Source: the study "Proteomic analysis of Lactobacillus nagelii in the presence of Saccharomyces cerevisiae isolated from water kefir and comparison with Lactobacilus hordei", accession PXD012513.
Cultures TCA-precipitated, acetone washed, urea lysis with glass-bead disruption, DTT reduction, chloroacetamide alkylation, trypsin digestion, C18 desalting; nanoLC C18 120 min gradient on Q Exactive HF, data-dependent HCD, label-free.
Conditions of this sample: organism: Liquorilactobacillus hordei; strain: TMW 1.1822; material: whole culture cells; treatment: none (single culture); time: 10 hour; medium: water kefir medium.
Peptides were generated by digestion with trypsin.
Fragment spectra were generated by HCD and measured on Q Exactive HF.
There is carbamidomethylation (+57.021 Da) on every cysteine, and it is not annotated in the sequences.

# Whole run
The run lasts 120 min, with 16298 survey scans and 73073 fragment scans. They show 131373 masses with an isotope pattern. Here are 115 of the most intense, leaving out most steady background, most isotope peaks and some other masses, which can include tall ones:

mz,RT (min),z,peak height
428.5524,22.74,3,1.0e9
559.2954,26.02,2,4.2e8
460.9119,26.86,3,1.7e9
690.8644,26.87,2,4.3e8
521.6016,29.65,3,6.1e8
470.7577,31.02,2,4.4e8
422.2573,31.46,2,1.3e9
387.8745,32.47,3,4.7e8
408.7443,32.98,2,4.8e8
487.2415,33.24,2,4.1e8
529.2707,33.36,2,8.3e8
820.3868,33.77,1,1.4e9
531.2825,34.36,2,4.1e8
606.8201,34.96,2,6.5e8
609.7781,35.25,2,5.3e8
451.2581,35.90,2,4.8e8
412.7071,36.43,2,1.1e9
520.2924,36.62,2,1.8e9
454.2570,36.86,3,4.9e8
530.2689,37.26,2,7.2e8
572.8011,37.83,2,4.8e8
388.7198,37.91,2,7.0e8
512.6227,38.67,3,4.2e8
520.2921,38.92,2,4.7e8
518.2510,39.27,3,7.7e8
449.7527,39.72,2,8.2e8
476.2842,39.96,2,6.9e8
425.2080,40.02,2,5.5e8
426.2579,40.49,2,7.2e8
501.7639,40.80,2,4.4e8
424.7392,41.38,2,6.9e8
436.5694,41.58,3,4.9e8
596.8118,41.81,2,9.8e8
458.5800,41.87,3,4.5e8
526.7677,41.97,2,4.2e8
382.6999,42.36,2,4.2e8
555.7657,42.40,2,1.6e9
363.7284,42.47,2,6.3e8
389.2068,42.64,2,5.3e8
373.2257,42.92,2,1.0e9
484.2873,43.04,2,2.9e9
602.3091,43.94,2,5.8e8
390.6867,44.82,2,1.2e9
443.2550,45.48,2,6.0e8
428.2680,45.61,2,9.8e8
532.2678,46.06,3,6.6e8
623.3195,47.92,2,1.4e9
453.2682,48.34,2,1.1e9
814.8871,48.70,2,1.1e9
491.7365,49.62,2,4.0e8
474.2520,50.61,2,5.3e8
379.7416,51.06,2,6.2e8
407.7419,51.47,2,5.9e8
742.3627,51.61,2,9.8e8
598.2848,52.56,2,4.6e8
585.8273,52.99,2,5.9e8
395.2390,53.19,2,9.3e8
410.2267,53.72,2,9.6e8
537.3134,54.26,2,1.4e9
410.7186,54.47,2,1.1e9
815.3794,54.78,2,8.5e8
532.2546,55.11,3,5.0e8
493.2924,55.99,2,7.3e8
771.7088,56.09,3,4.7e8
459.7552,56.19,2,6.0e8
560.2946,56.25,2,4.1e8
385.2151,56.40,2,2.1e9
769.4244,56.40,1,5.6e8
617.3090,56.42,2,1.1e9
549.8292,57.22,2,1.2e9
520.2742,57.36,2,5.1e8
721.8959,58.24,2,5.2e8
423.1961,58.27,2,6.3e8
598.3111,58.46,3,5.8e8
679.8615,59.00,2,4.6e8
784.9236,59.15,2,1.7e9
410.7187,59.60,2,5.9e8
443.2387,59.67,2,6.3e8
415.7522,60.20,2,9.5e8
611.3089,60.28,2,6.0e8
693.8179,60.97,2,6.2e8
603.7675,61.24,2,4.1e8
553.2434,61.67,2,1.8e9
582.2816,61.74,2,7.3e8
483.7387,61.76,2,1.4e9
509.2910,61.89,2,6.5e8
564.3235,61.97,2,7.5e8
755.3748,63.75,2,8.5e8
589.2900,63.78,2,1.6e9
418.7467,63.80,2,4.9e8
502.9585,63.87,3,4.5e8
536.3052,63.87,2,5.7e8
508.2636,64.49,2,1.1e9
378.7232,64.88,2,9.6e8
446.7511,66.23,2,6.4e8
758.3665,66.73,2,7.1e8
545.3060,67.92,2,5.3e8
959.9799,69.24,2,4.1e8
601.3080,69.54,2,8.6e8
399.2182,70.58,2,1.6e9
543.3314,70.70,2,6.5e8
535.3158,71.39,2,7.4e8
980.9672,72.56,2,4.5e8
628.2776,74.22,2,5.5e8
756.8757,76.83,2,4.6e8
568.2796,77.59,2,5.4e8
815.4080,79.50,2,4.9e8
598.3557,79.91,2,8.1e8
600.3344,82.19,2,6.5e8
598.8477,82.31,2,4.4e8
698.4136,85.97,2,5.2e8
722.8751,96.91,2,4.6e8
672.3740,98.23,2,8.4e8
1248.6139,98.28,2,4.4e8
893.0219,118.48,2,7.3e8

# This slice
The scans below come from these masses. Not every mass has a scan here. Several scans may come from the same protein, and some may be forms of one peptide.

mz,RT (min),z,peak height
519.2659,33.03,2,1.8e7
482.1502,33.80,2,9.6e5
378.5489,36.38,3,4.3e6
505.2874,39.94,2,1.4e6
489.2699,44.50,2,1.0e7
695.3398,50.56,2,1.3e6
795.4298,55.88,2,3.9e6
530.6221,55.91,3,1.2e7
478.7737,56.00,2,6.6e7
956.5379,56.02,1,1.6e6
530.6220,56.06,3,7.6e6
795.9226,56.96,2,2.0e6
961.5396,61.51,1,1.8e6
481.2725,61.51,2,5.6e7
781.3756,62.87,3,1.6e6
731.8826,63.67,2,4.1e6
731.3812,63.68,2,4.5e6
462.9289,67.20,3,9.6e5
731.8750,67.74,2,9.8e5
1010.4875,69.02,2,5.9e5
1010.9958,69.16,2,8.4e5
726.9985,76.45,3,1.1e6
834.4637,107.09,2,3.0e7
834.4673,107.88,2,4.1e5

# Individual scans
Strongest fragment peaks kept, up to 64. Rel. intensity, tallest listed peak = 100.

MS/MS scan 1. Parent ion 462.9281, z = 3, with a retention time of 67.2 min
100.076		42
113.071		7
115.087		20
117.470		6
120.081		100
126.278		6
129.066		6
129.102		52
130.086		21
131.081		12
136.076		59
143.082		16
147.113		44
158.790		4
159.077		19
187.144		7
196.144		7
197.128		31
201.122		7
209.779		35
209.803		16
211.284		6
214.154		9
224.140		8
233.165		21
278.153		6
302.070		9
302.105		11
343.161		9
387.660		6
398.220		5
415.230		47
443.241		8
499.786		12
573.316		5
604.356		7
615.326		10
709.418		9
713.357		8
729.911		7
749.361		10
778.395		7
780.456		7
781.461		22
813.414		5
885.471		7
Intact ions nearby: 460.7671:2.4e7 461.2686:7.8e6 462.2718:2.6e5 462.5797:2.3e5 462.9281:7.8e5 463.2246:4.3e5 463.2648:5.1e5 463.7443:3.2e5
Hits:
1. QIFLDNLKPGNK, firm
Ion assignments: imm(F) at 120.081, y1-H2O at 129.102, y1-NH3 at 130.086, y2²⁺ at 131.081, y1 at 147.113, a2 at 214.154, b2-H2O at 224.140, int. LDN at 343.161, y4 at 415.230, y8²⁺ at 443.241, y9²⁺ at 499.786, y10²⁺ at 573.316, b6-H2O at 713.357, y8 at 885.471

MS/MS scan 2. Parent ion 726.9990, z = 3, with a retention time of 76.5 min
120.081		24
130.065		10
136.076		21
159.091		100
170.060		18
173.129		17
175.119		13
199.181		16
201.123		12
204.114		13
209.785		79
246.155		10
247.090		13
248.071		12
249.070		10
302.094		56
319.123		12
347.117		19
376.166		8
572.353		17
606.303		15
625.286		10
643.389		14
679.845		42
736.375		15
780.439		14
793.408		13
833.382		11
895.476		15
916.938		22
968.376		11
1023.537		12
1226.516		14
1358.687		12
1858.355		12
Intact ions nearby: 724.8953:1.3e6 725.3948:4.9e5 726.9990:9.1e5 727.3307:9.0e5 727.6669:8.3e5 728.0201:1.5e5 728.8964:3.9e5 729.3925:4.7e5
Hits: no confident match

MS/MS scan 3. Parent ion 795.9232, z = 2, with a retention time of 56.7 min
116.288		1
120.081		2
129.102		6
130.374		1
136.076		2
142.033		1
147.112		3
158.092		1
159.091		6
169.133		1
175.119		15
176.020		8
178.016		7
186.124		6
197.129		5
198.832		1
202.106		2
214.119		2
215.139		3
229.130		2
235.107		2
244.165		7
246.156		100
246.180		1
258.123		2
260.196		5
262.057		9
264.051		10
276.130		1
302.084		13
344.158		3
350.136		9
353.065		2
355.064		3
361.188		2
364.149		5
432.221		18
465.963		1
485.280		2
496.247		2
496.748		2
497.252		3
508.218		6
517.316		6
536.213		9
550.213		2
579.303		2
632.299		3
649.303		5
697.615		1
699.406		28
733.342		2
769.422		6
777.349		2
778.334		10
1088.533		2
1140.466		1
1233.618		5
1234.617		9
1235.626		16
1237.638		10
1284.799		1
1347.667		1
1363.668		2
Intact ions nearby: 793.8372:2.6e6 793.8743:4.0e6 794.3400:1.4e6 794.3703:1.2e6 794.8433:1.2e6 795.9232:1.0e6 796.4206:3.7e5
Hits:
1. KVFQEIITN(deam)GSEPK, tentative
Ion assignments: imm(F) at 120.081, y1-H2O at 129.102, y1 at 147.112, y2 at 244.165, b4-H2O at 485.280, y6 at 632.299, y7 at 733.342, y10 at 1088.533, b12 at 1347.667, y12 at 1363.668

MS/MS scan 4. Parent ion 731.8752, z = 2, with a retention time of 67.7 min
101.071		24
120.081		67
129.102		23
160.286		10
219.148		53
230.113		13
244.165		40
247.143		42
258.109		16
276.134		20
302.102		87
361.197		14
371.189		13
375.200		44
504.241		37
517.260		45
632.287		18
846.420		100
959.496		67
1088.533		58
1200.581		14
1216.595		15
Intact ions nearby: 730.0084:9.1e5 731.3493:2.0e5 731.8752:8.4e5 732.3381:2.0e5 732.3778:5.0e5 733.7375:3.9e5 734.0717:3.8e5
Hits:
1. VFQEIITN(deam)GSEPK, firm
Ion assignments: imm(Q) at 101.071, imm(F) at 120.081, y1-H2O at 129.102, a2 at 219.148, int. QE-CO at 230.113, y2 at 244.165, b2 at 247.143, int. QE at 258.109, int. FQ at 276.134, int. QEI at 371.189, b3 at 375.200, b4 at 504.241, y5 at 517.260, y6 at 632.287, y8 at 846.420, y9 at 959.496, y10 at 1088.533, y11 at 1216.595

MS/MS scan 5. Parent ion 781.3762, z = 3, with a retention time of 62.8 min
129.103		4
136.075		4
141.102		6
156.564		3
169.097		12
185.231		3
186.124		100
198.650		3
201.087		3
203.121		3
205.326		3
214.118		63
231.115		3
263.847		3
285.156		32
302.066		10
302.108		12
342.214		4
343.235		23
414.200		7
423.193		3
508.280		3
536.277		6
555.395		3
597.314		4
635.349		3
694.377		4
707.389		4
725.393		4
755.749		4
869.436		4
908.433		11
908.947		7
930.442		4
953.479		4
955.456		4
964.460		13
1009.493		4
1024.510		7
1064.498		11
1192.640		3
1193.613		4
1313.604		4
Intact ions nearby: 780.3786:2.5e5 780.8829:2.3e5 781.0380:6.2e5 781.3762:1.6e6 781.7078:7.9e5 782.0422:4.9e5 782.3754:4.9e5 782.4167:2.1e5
Hits: no confident match

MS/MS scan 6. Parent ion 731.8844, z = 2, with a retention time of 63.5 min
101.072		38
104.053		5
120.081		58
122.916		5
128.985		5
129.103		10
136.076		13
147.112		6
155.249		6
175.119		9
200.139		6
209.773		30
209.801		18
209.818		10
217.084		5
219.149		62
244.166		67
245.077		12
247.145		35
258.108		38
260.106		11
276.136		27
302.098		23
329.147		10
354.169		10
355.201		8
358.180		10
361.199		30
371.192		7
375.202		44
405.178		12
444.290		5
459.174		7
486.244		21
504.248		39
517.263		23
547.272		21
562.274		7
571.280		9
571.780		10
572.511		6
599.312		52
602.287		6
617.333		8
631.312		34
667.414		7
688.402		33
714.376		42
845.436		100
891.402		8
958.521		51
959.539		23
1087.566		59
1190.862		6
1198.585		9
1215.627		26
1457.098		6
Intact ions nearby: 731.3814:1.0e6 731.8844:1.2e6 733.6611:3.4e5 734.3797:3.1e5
Hits:
1. VFQEIITNGSEPK isolated at M+1, firm
Ion assignments: imm(Q) at 101.072, imm(F) at 120.081, y1-H2O at 129.103, y1 at 147.112, int. SE at 217.084, a2 at 219.149, y2 at 244.166, b2 at 247.145, int. QE at 258.108, int. FQ at 276.136, y3-H2O at 355.201, b3-NH3 at 358.180, int. QEI at 371.192, b3 at 375.202, int. FQE at 405.178, b4 at 504.248, y5 at 517.263, b5-H2O at 599.312, b5 at 617.333, y6 at 631.312, y8 at 845.436, y9 at 958.521, y10 at 1087.566, y11-NH3 at 1198.585, y11 at 1215.627

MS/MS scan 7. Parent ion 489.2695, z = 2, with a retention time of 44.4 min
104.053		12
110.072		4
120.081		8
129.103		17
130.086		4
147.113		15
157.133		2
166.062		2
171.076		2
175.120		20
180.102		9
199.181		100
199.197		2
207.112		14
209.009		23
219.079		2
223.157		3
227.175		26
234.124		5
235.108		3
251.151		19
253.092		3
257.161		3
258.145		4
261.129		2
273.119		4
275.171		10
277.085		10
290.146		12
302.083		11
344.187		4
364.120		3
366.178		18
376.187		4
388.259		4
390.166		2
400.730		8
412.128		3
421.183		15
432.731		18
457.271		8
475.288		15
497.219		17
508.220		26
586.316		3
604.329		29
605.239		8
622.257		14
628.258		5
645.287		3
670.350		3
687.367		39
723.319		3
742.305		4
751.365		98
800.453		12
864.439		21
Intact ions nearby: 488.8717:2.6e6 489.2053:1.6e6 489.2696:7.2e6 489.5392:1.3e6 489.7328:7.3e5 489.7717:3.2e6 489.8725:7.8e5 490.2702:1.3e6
Hits:
1. LLM(ox)ESLQK, firm
Ion assignments: imm(M) at 104.053, y1-H2O at 129.103, y1-NH3 at 130.086, y1 at 147.113, a2 at 199.181, b2 at 227.175, y2-H2O at 257.161, y2-NH3 at 258.145, y2 at 275.171, int. M(ox)E at 277.085, y6-CH4SO²⁺ at 344.187, int. M(ox)ES at 364.120, y6²⁺ at 376.187, y3 at 388.259, int. LM(ox)E at 390.166, y7-CH4SO²⁺ at 400.730, y7²⁺ at 432.731, y4-H2O at 457.271, y4 at 475.288, y5-H2O at 586.316, y5 at 604.329, y6-CH4SO at 687.367, y6 at 751.365, y7-CH4SO at 800.453

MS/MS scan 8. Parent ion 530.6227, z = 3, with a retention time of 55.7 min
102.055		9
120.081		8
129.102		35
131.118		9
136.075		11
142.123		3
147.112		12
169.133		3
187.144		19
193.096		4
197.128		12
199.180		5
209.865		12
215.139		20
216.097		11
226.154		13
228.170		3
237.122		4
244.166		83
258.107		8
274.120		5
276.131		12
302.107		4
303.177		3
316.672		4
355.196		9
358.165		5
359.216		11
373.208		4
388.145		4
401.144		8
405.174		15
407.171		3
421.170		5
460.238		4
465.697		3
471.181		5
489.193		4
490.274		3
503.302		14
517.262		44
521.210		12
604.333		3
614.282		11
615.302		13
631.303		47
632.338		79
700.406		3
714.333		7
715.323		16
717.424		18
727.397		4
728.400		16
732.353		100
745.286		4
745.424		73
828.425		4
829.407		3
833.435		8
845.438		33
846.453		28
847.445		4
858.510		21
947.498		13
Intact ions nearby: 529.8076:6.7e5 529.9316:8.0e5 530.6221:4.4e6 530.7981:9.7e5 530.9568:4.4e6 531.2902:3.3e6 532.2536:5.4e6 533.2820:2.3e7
Hits:
1. KVFQEIITNGSEPK, firm
Ion assignments: imm(E) at 102.055, imm(F) at 120.081, y1-H2O at 129.102, y1 at 147.112, int. IT-CO at 187.144, int. IT-H2O at 197.128, int. IT at 215.139, int. TN at 216.097, y2-H2O at 226.154, b2 at 228.170, y2 at 244.166, int. QE at 258.107, b5²⁺ at 316.672, y3-H2O at 355.196, y7-NH3²⁺ at 358.165, y3 at 373.208, int. NGSE at 388.145, int. FQE at 405.174, y4 at 460.238, b4 at 503.302, y5 at 517.262, y6-NH3 at 614.282, y6 at 631.303, b5 at 632.338, y7-H2O at 714.333, y7-NH3 at 715.323, a6 at 717.424, b6-NH3 at 728.400, y7 at 732.353, b6 at 745.424, y8 at 845.438, b7 at 858.510

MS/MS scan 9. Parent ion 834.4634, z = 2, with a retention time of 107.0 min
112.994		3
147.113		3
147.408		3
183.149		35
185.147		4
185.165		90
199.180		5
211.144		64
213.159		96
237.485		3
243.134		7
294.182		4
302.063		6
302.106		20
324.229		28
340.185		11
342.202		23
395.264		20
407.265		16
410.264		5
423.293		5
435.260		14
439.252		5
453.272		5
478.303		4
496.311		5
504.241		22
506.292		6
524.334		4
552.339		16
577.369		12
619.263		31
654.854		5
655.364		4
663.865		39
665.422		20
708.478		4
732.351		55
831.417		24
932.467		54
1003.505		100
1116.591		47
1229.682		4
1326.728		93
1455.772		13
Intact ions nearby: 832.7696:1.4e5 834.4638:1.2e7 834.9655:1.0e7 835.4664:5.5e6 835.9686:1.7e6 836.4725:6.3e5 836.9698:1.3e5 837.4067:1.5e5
Hits:
1. VLEPLIATVLDNNEK, firm
Ion assignments: y1 at 147.113, int. PL-CO at 183.149, a2 at 185.165, int. PL at 211.144, b2 at 213.159, int. LE at 243.134, int. PLI at 324.229, int. LEP at 340.185, b3 at 342.202, int. PLIA at 395.264, b4 at 439.252, int. LEPL at 453.272, int. PLIAT at 496.311, y4 at 504.241, b5 at 552.339, y5 at 619.263, y12-H2O²⁺ at 654.854, y12²⁺ at 663.865, b6 at 665.422, y6 at 732.351, y7 at 831.417, y8 at 932.467, y9 at 1003.505, y10 at 1116.591, y11 at 1229.682, y12 at 1326.728, y13 at 1455.772

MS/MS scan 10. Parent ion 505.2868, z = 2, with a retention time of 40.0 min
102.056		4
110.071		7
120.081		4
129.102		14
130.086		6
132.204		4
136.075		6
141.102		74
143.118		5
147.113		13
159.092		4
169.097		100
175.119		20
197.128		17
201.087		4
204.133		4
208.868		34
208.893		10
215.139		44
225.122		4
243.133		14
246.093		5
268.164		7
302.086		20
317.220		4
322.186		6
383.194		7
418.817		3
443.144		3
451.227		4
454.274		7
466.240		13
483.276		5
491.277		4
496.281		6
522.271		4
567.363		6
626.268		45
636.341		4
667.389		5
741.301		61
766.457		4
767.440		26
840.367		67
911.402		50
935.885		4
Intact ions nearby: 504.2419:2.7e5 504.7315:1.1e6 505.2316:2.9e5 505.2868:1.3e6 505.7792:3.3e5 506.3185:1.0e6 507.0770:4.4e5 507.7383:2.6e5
Hits:
1. EIAEIHAVK, firm
Ion assignments: a1 at 102.056, imm(H) at 110.071, y1-H2O at 129.102, y1-NH3 at 130.086, y1 at 147.113, a2 at 215.139, b2-H2O at 225.122, b2 at 243.133, y3 at 317.220, y4 at 454.274, parent-H2O²⁺ at 496.281, y5 at 567.363, y7 at 767.440

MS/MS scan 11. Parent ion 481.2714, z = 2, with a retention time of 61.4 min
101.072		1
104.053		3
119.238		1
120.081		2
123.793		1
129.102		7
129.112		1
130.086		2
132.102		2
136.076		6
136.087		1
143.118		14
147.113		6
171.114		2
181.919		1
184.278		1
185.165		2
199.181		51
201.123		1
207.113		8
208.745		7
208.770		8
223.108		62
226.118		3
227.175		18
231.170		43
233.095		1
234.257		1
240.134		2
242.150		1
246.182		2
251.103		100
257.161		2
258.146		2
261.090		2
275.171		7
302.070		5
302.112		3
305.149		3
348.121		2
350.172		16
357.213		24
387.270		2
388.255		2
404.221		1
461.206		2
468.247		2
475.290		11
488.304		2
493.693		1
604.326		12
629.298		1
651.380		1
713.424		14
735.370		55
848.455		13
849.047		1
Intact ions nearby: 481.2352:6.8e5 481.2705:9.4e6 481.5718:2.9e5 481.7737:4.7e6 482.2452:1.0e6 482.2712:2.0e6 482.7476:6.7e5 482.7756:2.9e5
Relative to scan 7, this peptide measures about 16.00 Da lighter. Shared peaks include that scan's b2, y1, y2, y3, y4 and y5. Moved by the same mass: that scan's y6 to 735.370.
Hits:
1. LLMESLQK, firm
Ion assignments: imm(Q) at 101.072, imm(M) at 104.053, y1-H2O at 129.102, y1-NH3 at 130.086, y1 at 147.113, a2 at 199.181, b2 at 227.175, y2-H2O at 257.161, y2-NH3 at 258.146, y2 at 275.171, int. MES at 348.121, y3 at 388.255, int. LMES at 461.206, y4 at 475.290, y5 at 604.326, y6 at 735.370, y7 at 848.455

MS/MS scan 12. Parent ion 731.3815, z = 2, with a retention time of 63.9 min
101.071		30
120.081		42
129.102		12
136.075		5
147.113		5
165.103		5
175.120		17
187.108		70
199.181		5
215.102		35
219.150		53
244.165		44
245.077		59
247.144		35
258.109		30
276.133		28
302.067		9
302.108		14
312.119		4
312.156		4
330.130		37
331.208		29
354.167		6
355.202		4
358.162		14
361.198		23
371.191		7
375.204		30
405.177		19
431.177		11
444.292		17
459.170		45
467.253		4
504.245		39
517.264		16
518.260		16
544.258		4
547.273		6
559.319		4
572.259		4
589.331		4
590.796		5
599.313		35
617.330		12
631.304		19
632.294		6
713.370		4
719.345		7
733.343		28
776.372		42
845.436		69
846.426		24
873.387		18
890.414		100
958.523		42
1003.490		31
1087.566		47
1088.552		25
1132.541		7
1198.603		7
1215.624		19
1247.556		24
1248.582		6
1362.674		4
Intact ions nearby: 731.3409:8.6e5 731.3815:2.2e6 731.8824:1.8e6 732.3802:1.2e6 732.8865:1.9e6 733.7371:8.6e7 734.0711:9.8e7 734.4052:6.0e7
Relative to scan 4, the neutral mass is about 0.99 Da lighter. Shared peaks include scan 4's b2, b3, b4, y2 and y5. Shifted by that mass: scan 4's y6 to 631.304, y8 to 845.436, y9 to 958.523, y10 to 1087.566, y11 to 1215.624.
Hits:
1. VFQEIITNGSEPK, firm
Ion assignments: imm(Q) at 101.071, imm(F) at 120.081, y1-H2O at 129.102, y1 at 147.113, a2 at 219.150, y2 at 244.165, b2 at 247.144, y3-H2O at 355.202, y7-NH3²⁺ at 358.162, int. QEI at 371.191, b3 at 375.204, int. FQE at 405.177, b4 at 504.245, y5 at 517.264, int. FQEI at 518.260, a5 at 589.331, b5-H2O at 599.313, b5 at 617.330, y6 at 631.304, y8 at 845.436, y9 at 958.523, y10 at 1087.566, y11-NH3 at 1198.603, y11 at 1215.624

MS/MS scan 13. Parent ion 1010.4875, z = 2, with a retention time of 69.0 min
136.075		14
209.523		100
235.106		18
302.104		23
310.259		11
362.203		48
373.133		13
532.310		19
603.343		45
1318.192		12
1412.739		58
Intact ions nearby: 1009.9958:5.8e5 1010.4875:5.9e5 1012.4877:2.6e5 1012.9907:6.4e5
Hits:
1. YAEEN(deam)PNGSLNNIAGITNK, tentative
2. YAEENPNGSLNNIAGITNK isolated at M+1, tentative
Ion assignments (first sequence): imm(Y) at 136.075, b2 at 235.106, y3 at 362.203, y5 at 532.310, y6 at 603.343, y14 at 1412.739

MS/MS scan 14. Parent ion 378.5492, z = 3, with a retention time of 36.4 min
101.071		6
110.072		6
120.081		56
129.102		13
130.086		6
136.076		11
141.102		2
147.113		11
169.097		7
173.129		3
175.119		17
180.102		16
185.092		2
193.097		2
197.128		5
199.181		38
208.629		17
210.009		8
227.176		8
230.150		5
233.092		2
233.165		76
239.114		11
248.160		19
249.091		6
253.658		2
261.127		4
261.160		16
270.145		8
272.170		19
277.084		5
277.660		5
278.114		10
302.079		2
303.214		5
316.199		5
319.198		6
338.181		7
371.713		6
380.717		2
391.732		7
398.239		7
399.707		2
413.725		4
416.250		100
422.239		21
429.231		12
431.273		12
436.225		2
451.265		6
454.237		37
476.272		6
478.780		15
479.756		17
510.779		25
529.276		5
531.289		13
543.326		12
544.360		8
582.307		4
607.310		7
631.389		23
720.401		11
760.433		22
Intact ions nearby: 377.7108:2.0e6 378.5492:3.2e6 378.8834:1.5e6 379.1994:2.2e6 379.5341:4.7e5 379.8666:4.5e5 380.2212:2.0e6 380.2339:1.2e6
Compared with scan 7, this peptide measures about 156.10 Da heavier. Shared peaks include scan 7's b2. Shifted by that mass: that scan's y1 to 303.214 (y2 here), y2 to 431.273 (y3 here), y3 to 544.360 (y4 here), y4 to 631.389 (y5 here), y5 to 760.433 (y6 here).
Hits:
1. LLM(ox)ESLQKR, firm
Ion assignments: imm(Q) at 101.071, y1 at 175.119, a2 at 199.181, b2 at 227.176, y2 at 303.214, y5²⁺ at 316.199, y6-H2O²⁺ at 371.713, y6²⁺ at 380.717, y7-CH4SO²⁺ at 422.239, y3 at 431.273, y7²⁺ at 454.237, y8-CH4SO²⁺ at 478.780, y8²⁺ at 510.779, y4 at 544.360, y5 at 631.389, y6 at 760.433

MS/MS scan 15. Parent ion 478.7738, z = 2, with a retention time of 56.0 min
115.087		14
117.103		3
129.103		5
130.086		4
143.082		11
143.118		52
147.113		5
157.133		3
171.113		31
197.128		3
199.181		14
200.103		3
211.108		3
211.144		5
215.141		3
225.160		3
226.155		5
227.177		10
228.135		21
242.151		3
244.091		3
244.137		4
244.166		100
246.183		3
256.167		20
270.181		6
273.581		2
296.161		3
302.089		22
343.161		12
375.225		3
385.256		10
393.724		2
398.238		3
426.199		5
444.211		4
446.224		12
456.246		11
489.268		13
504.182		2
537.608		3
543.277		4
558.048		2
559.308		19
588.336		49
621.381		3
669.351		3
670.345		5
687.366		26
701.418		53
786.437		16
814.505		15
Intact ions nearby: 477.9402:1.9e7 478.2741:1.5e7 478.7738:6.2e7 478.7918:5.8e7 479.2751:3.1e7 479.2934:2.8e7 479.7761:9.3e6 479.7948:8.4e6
Hits:
1. GLVQLSDPK, firm
Ion assignments: y1-H2O at 129.103, y1-NH3 at 130.086, a2 at 143.118, y1 at 147.113, b2 at 171.113, y2-H2O at 226.155, int. VQ at 228.135, int. QL at 242.151, y2 at 244.166, b3 at 270.181, y7²⁺ at 393.724, b4 at 398.238, int. QLSD at 444.211, y4 at 446.224, y5 at 559.308, y6-H2O at 669.351, y6-NH3 at 670.345, y6 at 687.366, y7 at 786.437
Looks chimeric with: AAILVNEVK (2+), giving b2 at 143.082, y2 at 246.183, b3 at 256.167, y3 at 375.225, y4 at 489.268, y5 at 588.336, y6 at 701.418, y7 at 814.505

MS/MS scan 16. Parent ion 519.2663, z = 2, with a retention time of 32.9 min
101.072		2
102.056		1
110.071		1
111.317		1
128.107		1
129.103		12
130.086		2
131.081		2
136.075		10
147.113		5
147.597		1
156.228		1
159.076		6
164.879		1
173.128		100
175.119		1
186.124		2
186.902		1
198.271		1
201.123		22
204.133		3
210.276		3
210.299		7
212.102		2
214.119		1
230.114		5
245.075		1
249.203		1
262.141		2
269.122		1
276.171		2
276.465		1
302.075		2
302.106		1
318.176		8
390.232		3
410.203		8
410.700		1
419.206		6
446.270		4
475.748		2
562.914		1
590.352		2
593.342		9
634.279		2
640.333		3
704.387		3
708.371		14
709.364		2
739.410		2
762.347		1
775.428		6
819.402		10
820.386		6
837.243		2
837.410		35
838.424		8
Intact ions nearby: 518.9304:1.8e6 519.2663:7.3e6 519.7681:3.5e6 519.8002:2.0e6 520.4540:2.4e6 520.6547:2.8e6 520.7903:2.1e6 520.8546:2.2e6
Hits:
1. SIEDFKNGK, firm
Ion assignments: imm(E) at 102.056, y1-H2O at 129.103, y1-NH3 at 130.086, y1 at 147.113, a2 at 173.128, y2-H2O at 186.124, b2 at 201.123, y2 at 204.133, int. ED at 245.075, int. FK at 276.171, y3 at 318.176, y7-H2O²⁺ at 410.203, y7-NH3²⁺ at 410.700, y7²⁺ at 419.206, y4 at 446.270, y8²⁺ at 475.748, y5 at 593.342, y6 at 708.371, y7-H2O at 819.402, y7-NH3 at 820.386, y7 at 837.410

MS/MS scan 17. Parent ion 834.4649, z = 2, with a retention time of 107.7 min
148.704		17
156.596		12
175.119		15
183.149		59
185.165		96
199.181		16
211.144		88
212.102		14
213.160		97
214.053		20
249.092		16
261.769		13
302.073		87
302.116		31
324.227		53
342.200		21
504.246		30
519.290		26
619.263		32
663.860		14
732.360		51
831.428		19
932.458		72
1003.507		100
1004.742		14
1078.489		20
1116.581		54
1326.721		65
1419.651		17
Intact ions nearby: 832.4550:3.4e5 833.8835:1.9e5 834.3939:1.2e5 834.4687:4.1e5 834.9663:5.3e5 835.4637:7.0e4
Same precursor as scan 9. Recurring here: scan 9's y5, y6, y7, y8, y9, y10, y12 and y12²⁺.
Hits:
1. VLEPLIATVLDNNEK, firm
Ion assignments: int. PL-CO at 183.149, a2 at 185.165, int. PL at 211.144, b2 at 213.160, int. PLI at 324.227, b3 at 342.200, y4 at 504.246, y5 at 619.263, y12²⁺ at 663.860, y6 at 732.360, y7 at 831.428, y8 at 932.458, y9 at 1003.507, y10 at 1116.581, y12 at 1326.721

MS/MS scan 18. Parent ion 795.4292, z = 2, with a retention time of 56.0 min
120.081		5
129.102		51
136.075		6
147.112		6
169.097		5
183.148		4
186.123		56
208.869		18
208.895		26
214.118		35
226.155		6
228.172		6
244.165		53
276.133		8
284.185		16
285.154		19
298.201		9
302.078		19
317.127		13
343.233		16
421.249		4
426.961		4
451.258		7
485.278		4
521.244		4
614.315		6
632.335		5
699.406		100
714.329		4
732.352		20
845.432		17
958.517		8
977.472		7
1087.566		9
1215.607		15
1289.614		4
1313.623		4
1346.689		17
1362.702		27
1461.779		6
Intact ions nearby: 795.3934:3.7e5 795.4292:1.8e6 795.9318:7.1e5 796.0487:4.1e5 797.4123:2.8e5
The same neutral mass as scan 8, at another charge and at about the same time. The peaks in common include scan 8's b2, b5, y1, y2, y7 and y8.
Hits:
1. KVFQEIITNGSEPK, firm
Ion assignments: imm(F) at 120.081, y1-H2O at 129.102, y1 at 147.112, y2-H2O at 226.155, b2 at 228.172, y2 at 244.165, b7-NH3²⁺ at 421.249, b4-H2O at 485.278, b5 at 632.335, y7-H2O at 714.329, y7 at 732.352, y8 at 845.432, y9 at 958.517, y10 at 1087.566, y11 at 1215.607, b12 at 1346.689, y12 at 1362.702, y13 at 1461.779

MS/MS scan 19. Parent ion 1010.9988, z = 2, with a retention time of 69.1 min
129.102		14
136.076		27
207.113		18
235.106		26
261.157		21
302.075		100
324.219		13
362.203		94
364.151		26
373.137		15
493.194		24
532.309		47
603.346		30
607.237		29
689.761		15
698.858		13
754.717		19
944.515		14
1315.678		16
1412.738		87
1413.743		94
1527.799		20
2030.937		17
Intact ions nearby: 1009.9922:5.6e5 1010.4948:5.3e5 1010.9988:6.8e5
Hits:
1. YAEENPNGSLNNIAGITNK isolated at M+2, good
Ion assignments: y1-H2O at 129.102, imm(Y) at 136.076, a2 at 207.113, b2 at 235.106, y2 at 261.157, y3 at 362.203, b3 at 364.151, int. EEN at 373.137, b4 at 493.194, y5 at 532.309, y6 at 603.346, b5 at 607.237, y9 at 944.515, y13 at 1315.678, y14 at 1412.738, y14+i at 1413.743

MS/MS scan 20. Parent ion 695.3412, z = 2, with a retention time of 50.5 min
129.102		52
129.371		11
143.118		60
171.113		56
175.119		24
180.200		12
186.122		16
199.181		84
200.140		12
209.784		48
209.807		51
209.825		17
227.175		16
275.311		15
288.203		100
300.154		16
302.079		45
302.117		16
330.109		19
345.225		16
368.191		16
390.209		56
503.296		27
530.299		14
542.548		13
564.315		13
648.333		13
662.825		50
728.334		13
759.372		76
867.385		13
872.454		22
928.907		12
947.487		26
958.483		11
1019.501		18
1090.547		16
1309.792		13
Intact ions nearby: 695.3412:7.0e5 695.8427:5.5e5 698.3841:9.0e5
Hits:
1. AVEAM(ox)LGNQDGLR, firm
Ion assignments: a2 at 143.118, b2 at 171.113, y1 at 175.119, y2 at 288.203, b3 at 300.154, y3 at 345.225, y7 at 759.372, y8 at 872.454, y9 at 1019.501, y10 at 1090.547

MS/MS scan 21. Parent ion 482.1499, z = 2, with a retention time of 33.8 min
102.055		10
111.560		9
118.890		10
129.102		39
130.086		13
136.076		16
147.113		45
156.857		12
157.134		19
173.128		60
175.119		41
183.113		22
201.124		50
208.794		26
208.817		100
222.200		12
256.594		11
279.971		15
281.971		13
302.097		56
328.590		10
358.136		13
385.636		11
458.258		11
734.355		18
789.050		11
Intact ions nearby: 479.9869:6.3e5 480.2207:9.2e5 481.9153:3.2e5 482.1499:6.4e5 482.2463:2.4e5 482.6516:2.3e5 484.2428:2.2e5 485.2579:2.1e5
Hits: unassigned

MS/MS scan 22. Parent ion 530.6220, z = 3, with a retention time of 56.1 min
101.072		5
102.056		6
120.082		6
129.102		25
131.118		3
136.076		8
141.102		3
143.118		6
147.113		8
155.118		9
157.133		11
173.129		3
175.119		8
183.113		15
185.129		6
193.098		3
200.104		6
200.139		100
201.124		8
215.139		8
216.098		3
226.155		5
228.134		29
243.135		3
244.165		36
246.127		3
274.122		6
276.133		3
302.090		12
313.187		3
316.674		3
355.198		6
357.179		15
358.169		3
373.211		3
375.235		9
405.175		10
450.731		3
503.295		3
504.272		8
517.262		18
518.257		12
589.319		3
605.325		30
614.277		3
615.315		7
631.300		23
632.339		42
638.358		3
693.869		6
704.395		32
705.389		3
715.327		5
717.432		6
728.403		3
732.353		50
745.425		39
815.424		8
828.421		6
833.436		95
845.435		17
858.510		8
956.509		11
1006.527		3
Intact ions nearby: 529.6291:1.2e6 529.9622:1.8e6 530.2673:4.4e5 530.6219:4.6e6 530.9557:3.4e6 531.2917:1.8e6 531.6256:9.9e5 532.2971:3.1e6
The same neutral mass as scan 18, in a different charge state and at about the same time. Recurring here: that scan's b5, y1, y2, y7 and y8.
Hits:
1. KVFQEIITNGSEPK, firm
Ion assignments: imm(Q) at 101.072, imm(E) at 102.056, imm(F) at 120.082, y1-H2O at 129.102, y1 at 147.113, y2-H2O at 226.155, y2 at 244.165, b5²⁺ at 316.674, y3-H2O at 355.198, y7-NH3²⁺ at 358.169, y3 at 373.211, b3 at 375.235, int. FQE at 405.175, b4 at 503.295, y5 at 517.262, int. FQEI at 518.257, y6-NH3 at 614.277, b5-NH3 at 615.315, y6 at 631.300, b5 at 632.339, y7-NH3 at 715.327, a6 at 717.432, b6-NH3 at 728.403, y7 at 732.353, b6 at 745.425, y8-NH3 at 828.421, y8 at 845.435, b7 at 858.510

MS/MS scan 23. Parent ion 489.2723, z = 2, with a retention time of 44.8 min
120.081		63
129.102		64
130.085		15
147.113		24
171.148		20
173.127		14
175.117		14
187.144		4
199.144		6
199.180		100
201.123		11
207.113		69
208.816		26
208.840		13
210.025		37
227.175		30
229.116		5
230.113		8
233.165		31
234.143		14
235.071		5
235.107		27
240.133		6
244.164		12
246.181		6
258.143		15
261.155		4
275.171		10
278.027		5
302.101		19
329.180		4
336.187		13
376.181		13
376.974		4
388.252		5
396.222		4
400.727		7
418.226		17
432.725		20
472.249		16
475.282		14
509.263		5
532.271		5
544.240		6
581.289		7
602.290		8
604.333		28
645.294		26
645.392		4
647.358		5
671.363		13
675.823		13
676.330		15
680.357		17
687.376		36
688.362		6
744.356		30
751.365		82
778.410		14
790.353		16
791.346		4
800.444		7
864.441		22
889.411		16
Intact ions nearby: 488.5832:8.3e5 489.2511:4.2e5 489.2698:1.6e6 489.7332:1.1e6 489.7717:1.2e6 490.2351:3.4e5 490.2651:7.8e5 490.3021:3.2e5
The same precursor as scan 7 and at about the same time. Recurring here: scan 7's y1, y2, y3, y4, y5, y6, y6²⁺ and y7²⁺.
Hits:
1. LLM(ox)ESLQK, firm
Ion assignments: y1-H2O at 129.102, y1-NH3 at 130.085, y1 at 147.113, a2 at 199.180, b2 at 227.175, y2-NH3 at 258.143, y2 at 275.171, int. SLQ at 329.180, y6²⁺ at 376.181, y3 at 388.252, y7-CH4SO²⁺ at 400.727, y7²⁺ at 432.725, y4 at 475.282, y5 at 604.333, y6 at 751.365, y7-CH4SO at 800.444, y7 at 864.441

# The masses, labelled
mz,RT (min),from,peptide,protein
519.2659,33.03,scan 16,SIEDFKNGK,gatB
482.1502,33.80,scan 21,unlabelled,-
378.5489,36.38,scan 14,LLM(ox)ESLQKR,gatB
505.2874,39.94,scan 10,EIAEIHAVK,Transcriptional regulator (A0A3Q8CAF6)
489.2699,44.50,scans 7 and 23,LLM(ox)ESLQK,gatB
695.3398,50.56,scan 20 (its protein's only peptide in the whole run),AVEAM(ox)LGNQDGLR,purQ (rests on one peptide)
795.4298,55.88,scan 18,KVFQEIITNGSEPK,gatB
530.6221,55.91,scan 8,KVFQEIITNGSEPK,gatB
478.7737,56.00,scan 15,GLVQLSDPK,gatB
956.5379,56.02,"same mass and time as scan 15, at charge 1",GLVQLSDPK,gatB
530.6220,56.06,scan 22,KVFQEIITNGSEPK,gatB
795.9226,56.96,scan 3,KVFQEIITN(deam)GSEPK (only a guess),"gatB, if the peptide is right"
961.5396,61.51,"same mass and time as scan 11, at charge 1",LLMESLQK,gatB
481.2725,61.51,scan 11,LLMESLQK,gatB
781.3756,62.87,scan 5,unlabelled,-
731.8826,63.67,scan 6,VFQEIITNGSEPK isolated at M+1,gatB
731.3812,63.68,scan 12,VFQEIITNGSEPK,gatB
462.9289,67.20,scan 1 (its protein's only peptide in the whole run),QIFLDNLKPGNK,Proline dipeptidase (A0A3Q8CKQ6) (rests on one peptide)
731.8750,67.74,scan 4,VFQEIITN(deam)GSEPK,gatB
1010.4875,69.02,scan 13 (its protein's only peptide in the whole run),YAEEN(deam)PNGSLNNIAGITNK (uncertain),purQ (rests on one peptide)
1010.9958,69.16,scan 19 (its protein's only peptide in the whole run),YAEENPNGSLNNIAGITNK isolated at M+2,purQ (rests on one peptide)
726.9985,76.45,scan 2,unlabelled,-
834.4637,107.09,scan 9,VLEPLIATVLDNNEK,gatB
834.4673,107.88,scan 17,VLEPLIATVLDNNEK,gatB

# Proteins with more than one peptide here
- Scans 4, 6, 7, 8, 9, 11, 12, 14, 15, 16, 17, 18, 22 and 23: 7 peptides of Aspartyl/glutamyl-tRNA(Asn/Gln) amidotransferase subunit B (gatB, A0A3Q8CX12, Liquorilactobacillus hordei). These scans cover residues 389-402, 409-441 and 468-476 of its 476 residues. Scan 3 may belong here too.
- Scans 13, 19 and 20: 2 peptides of Phosphoribosylformylglycinamidine synthase subunit PurQ (purQ, A0A3S6QMZ8, Liquorilactobacillus hordei). These scans cover residues 167-185 and 199-211 of its 229 residues.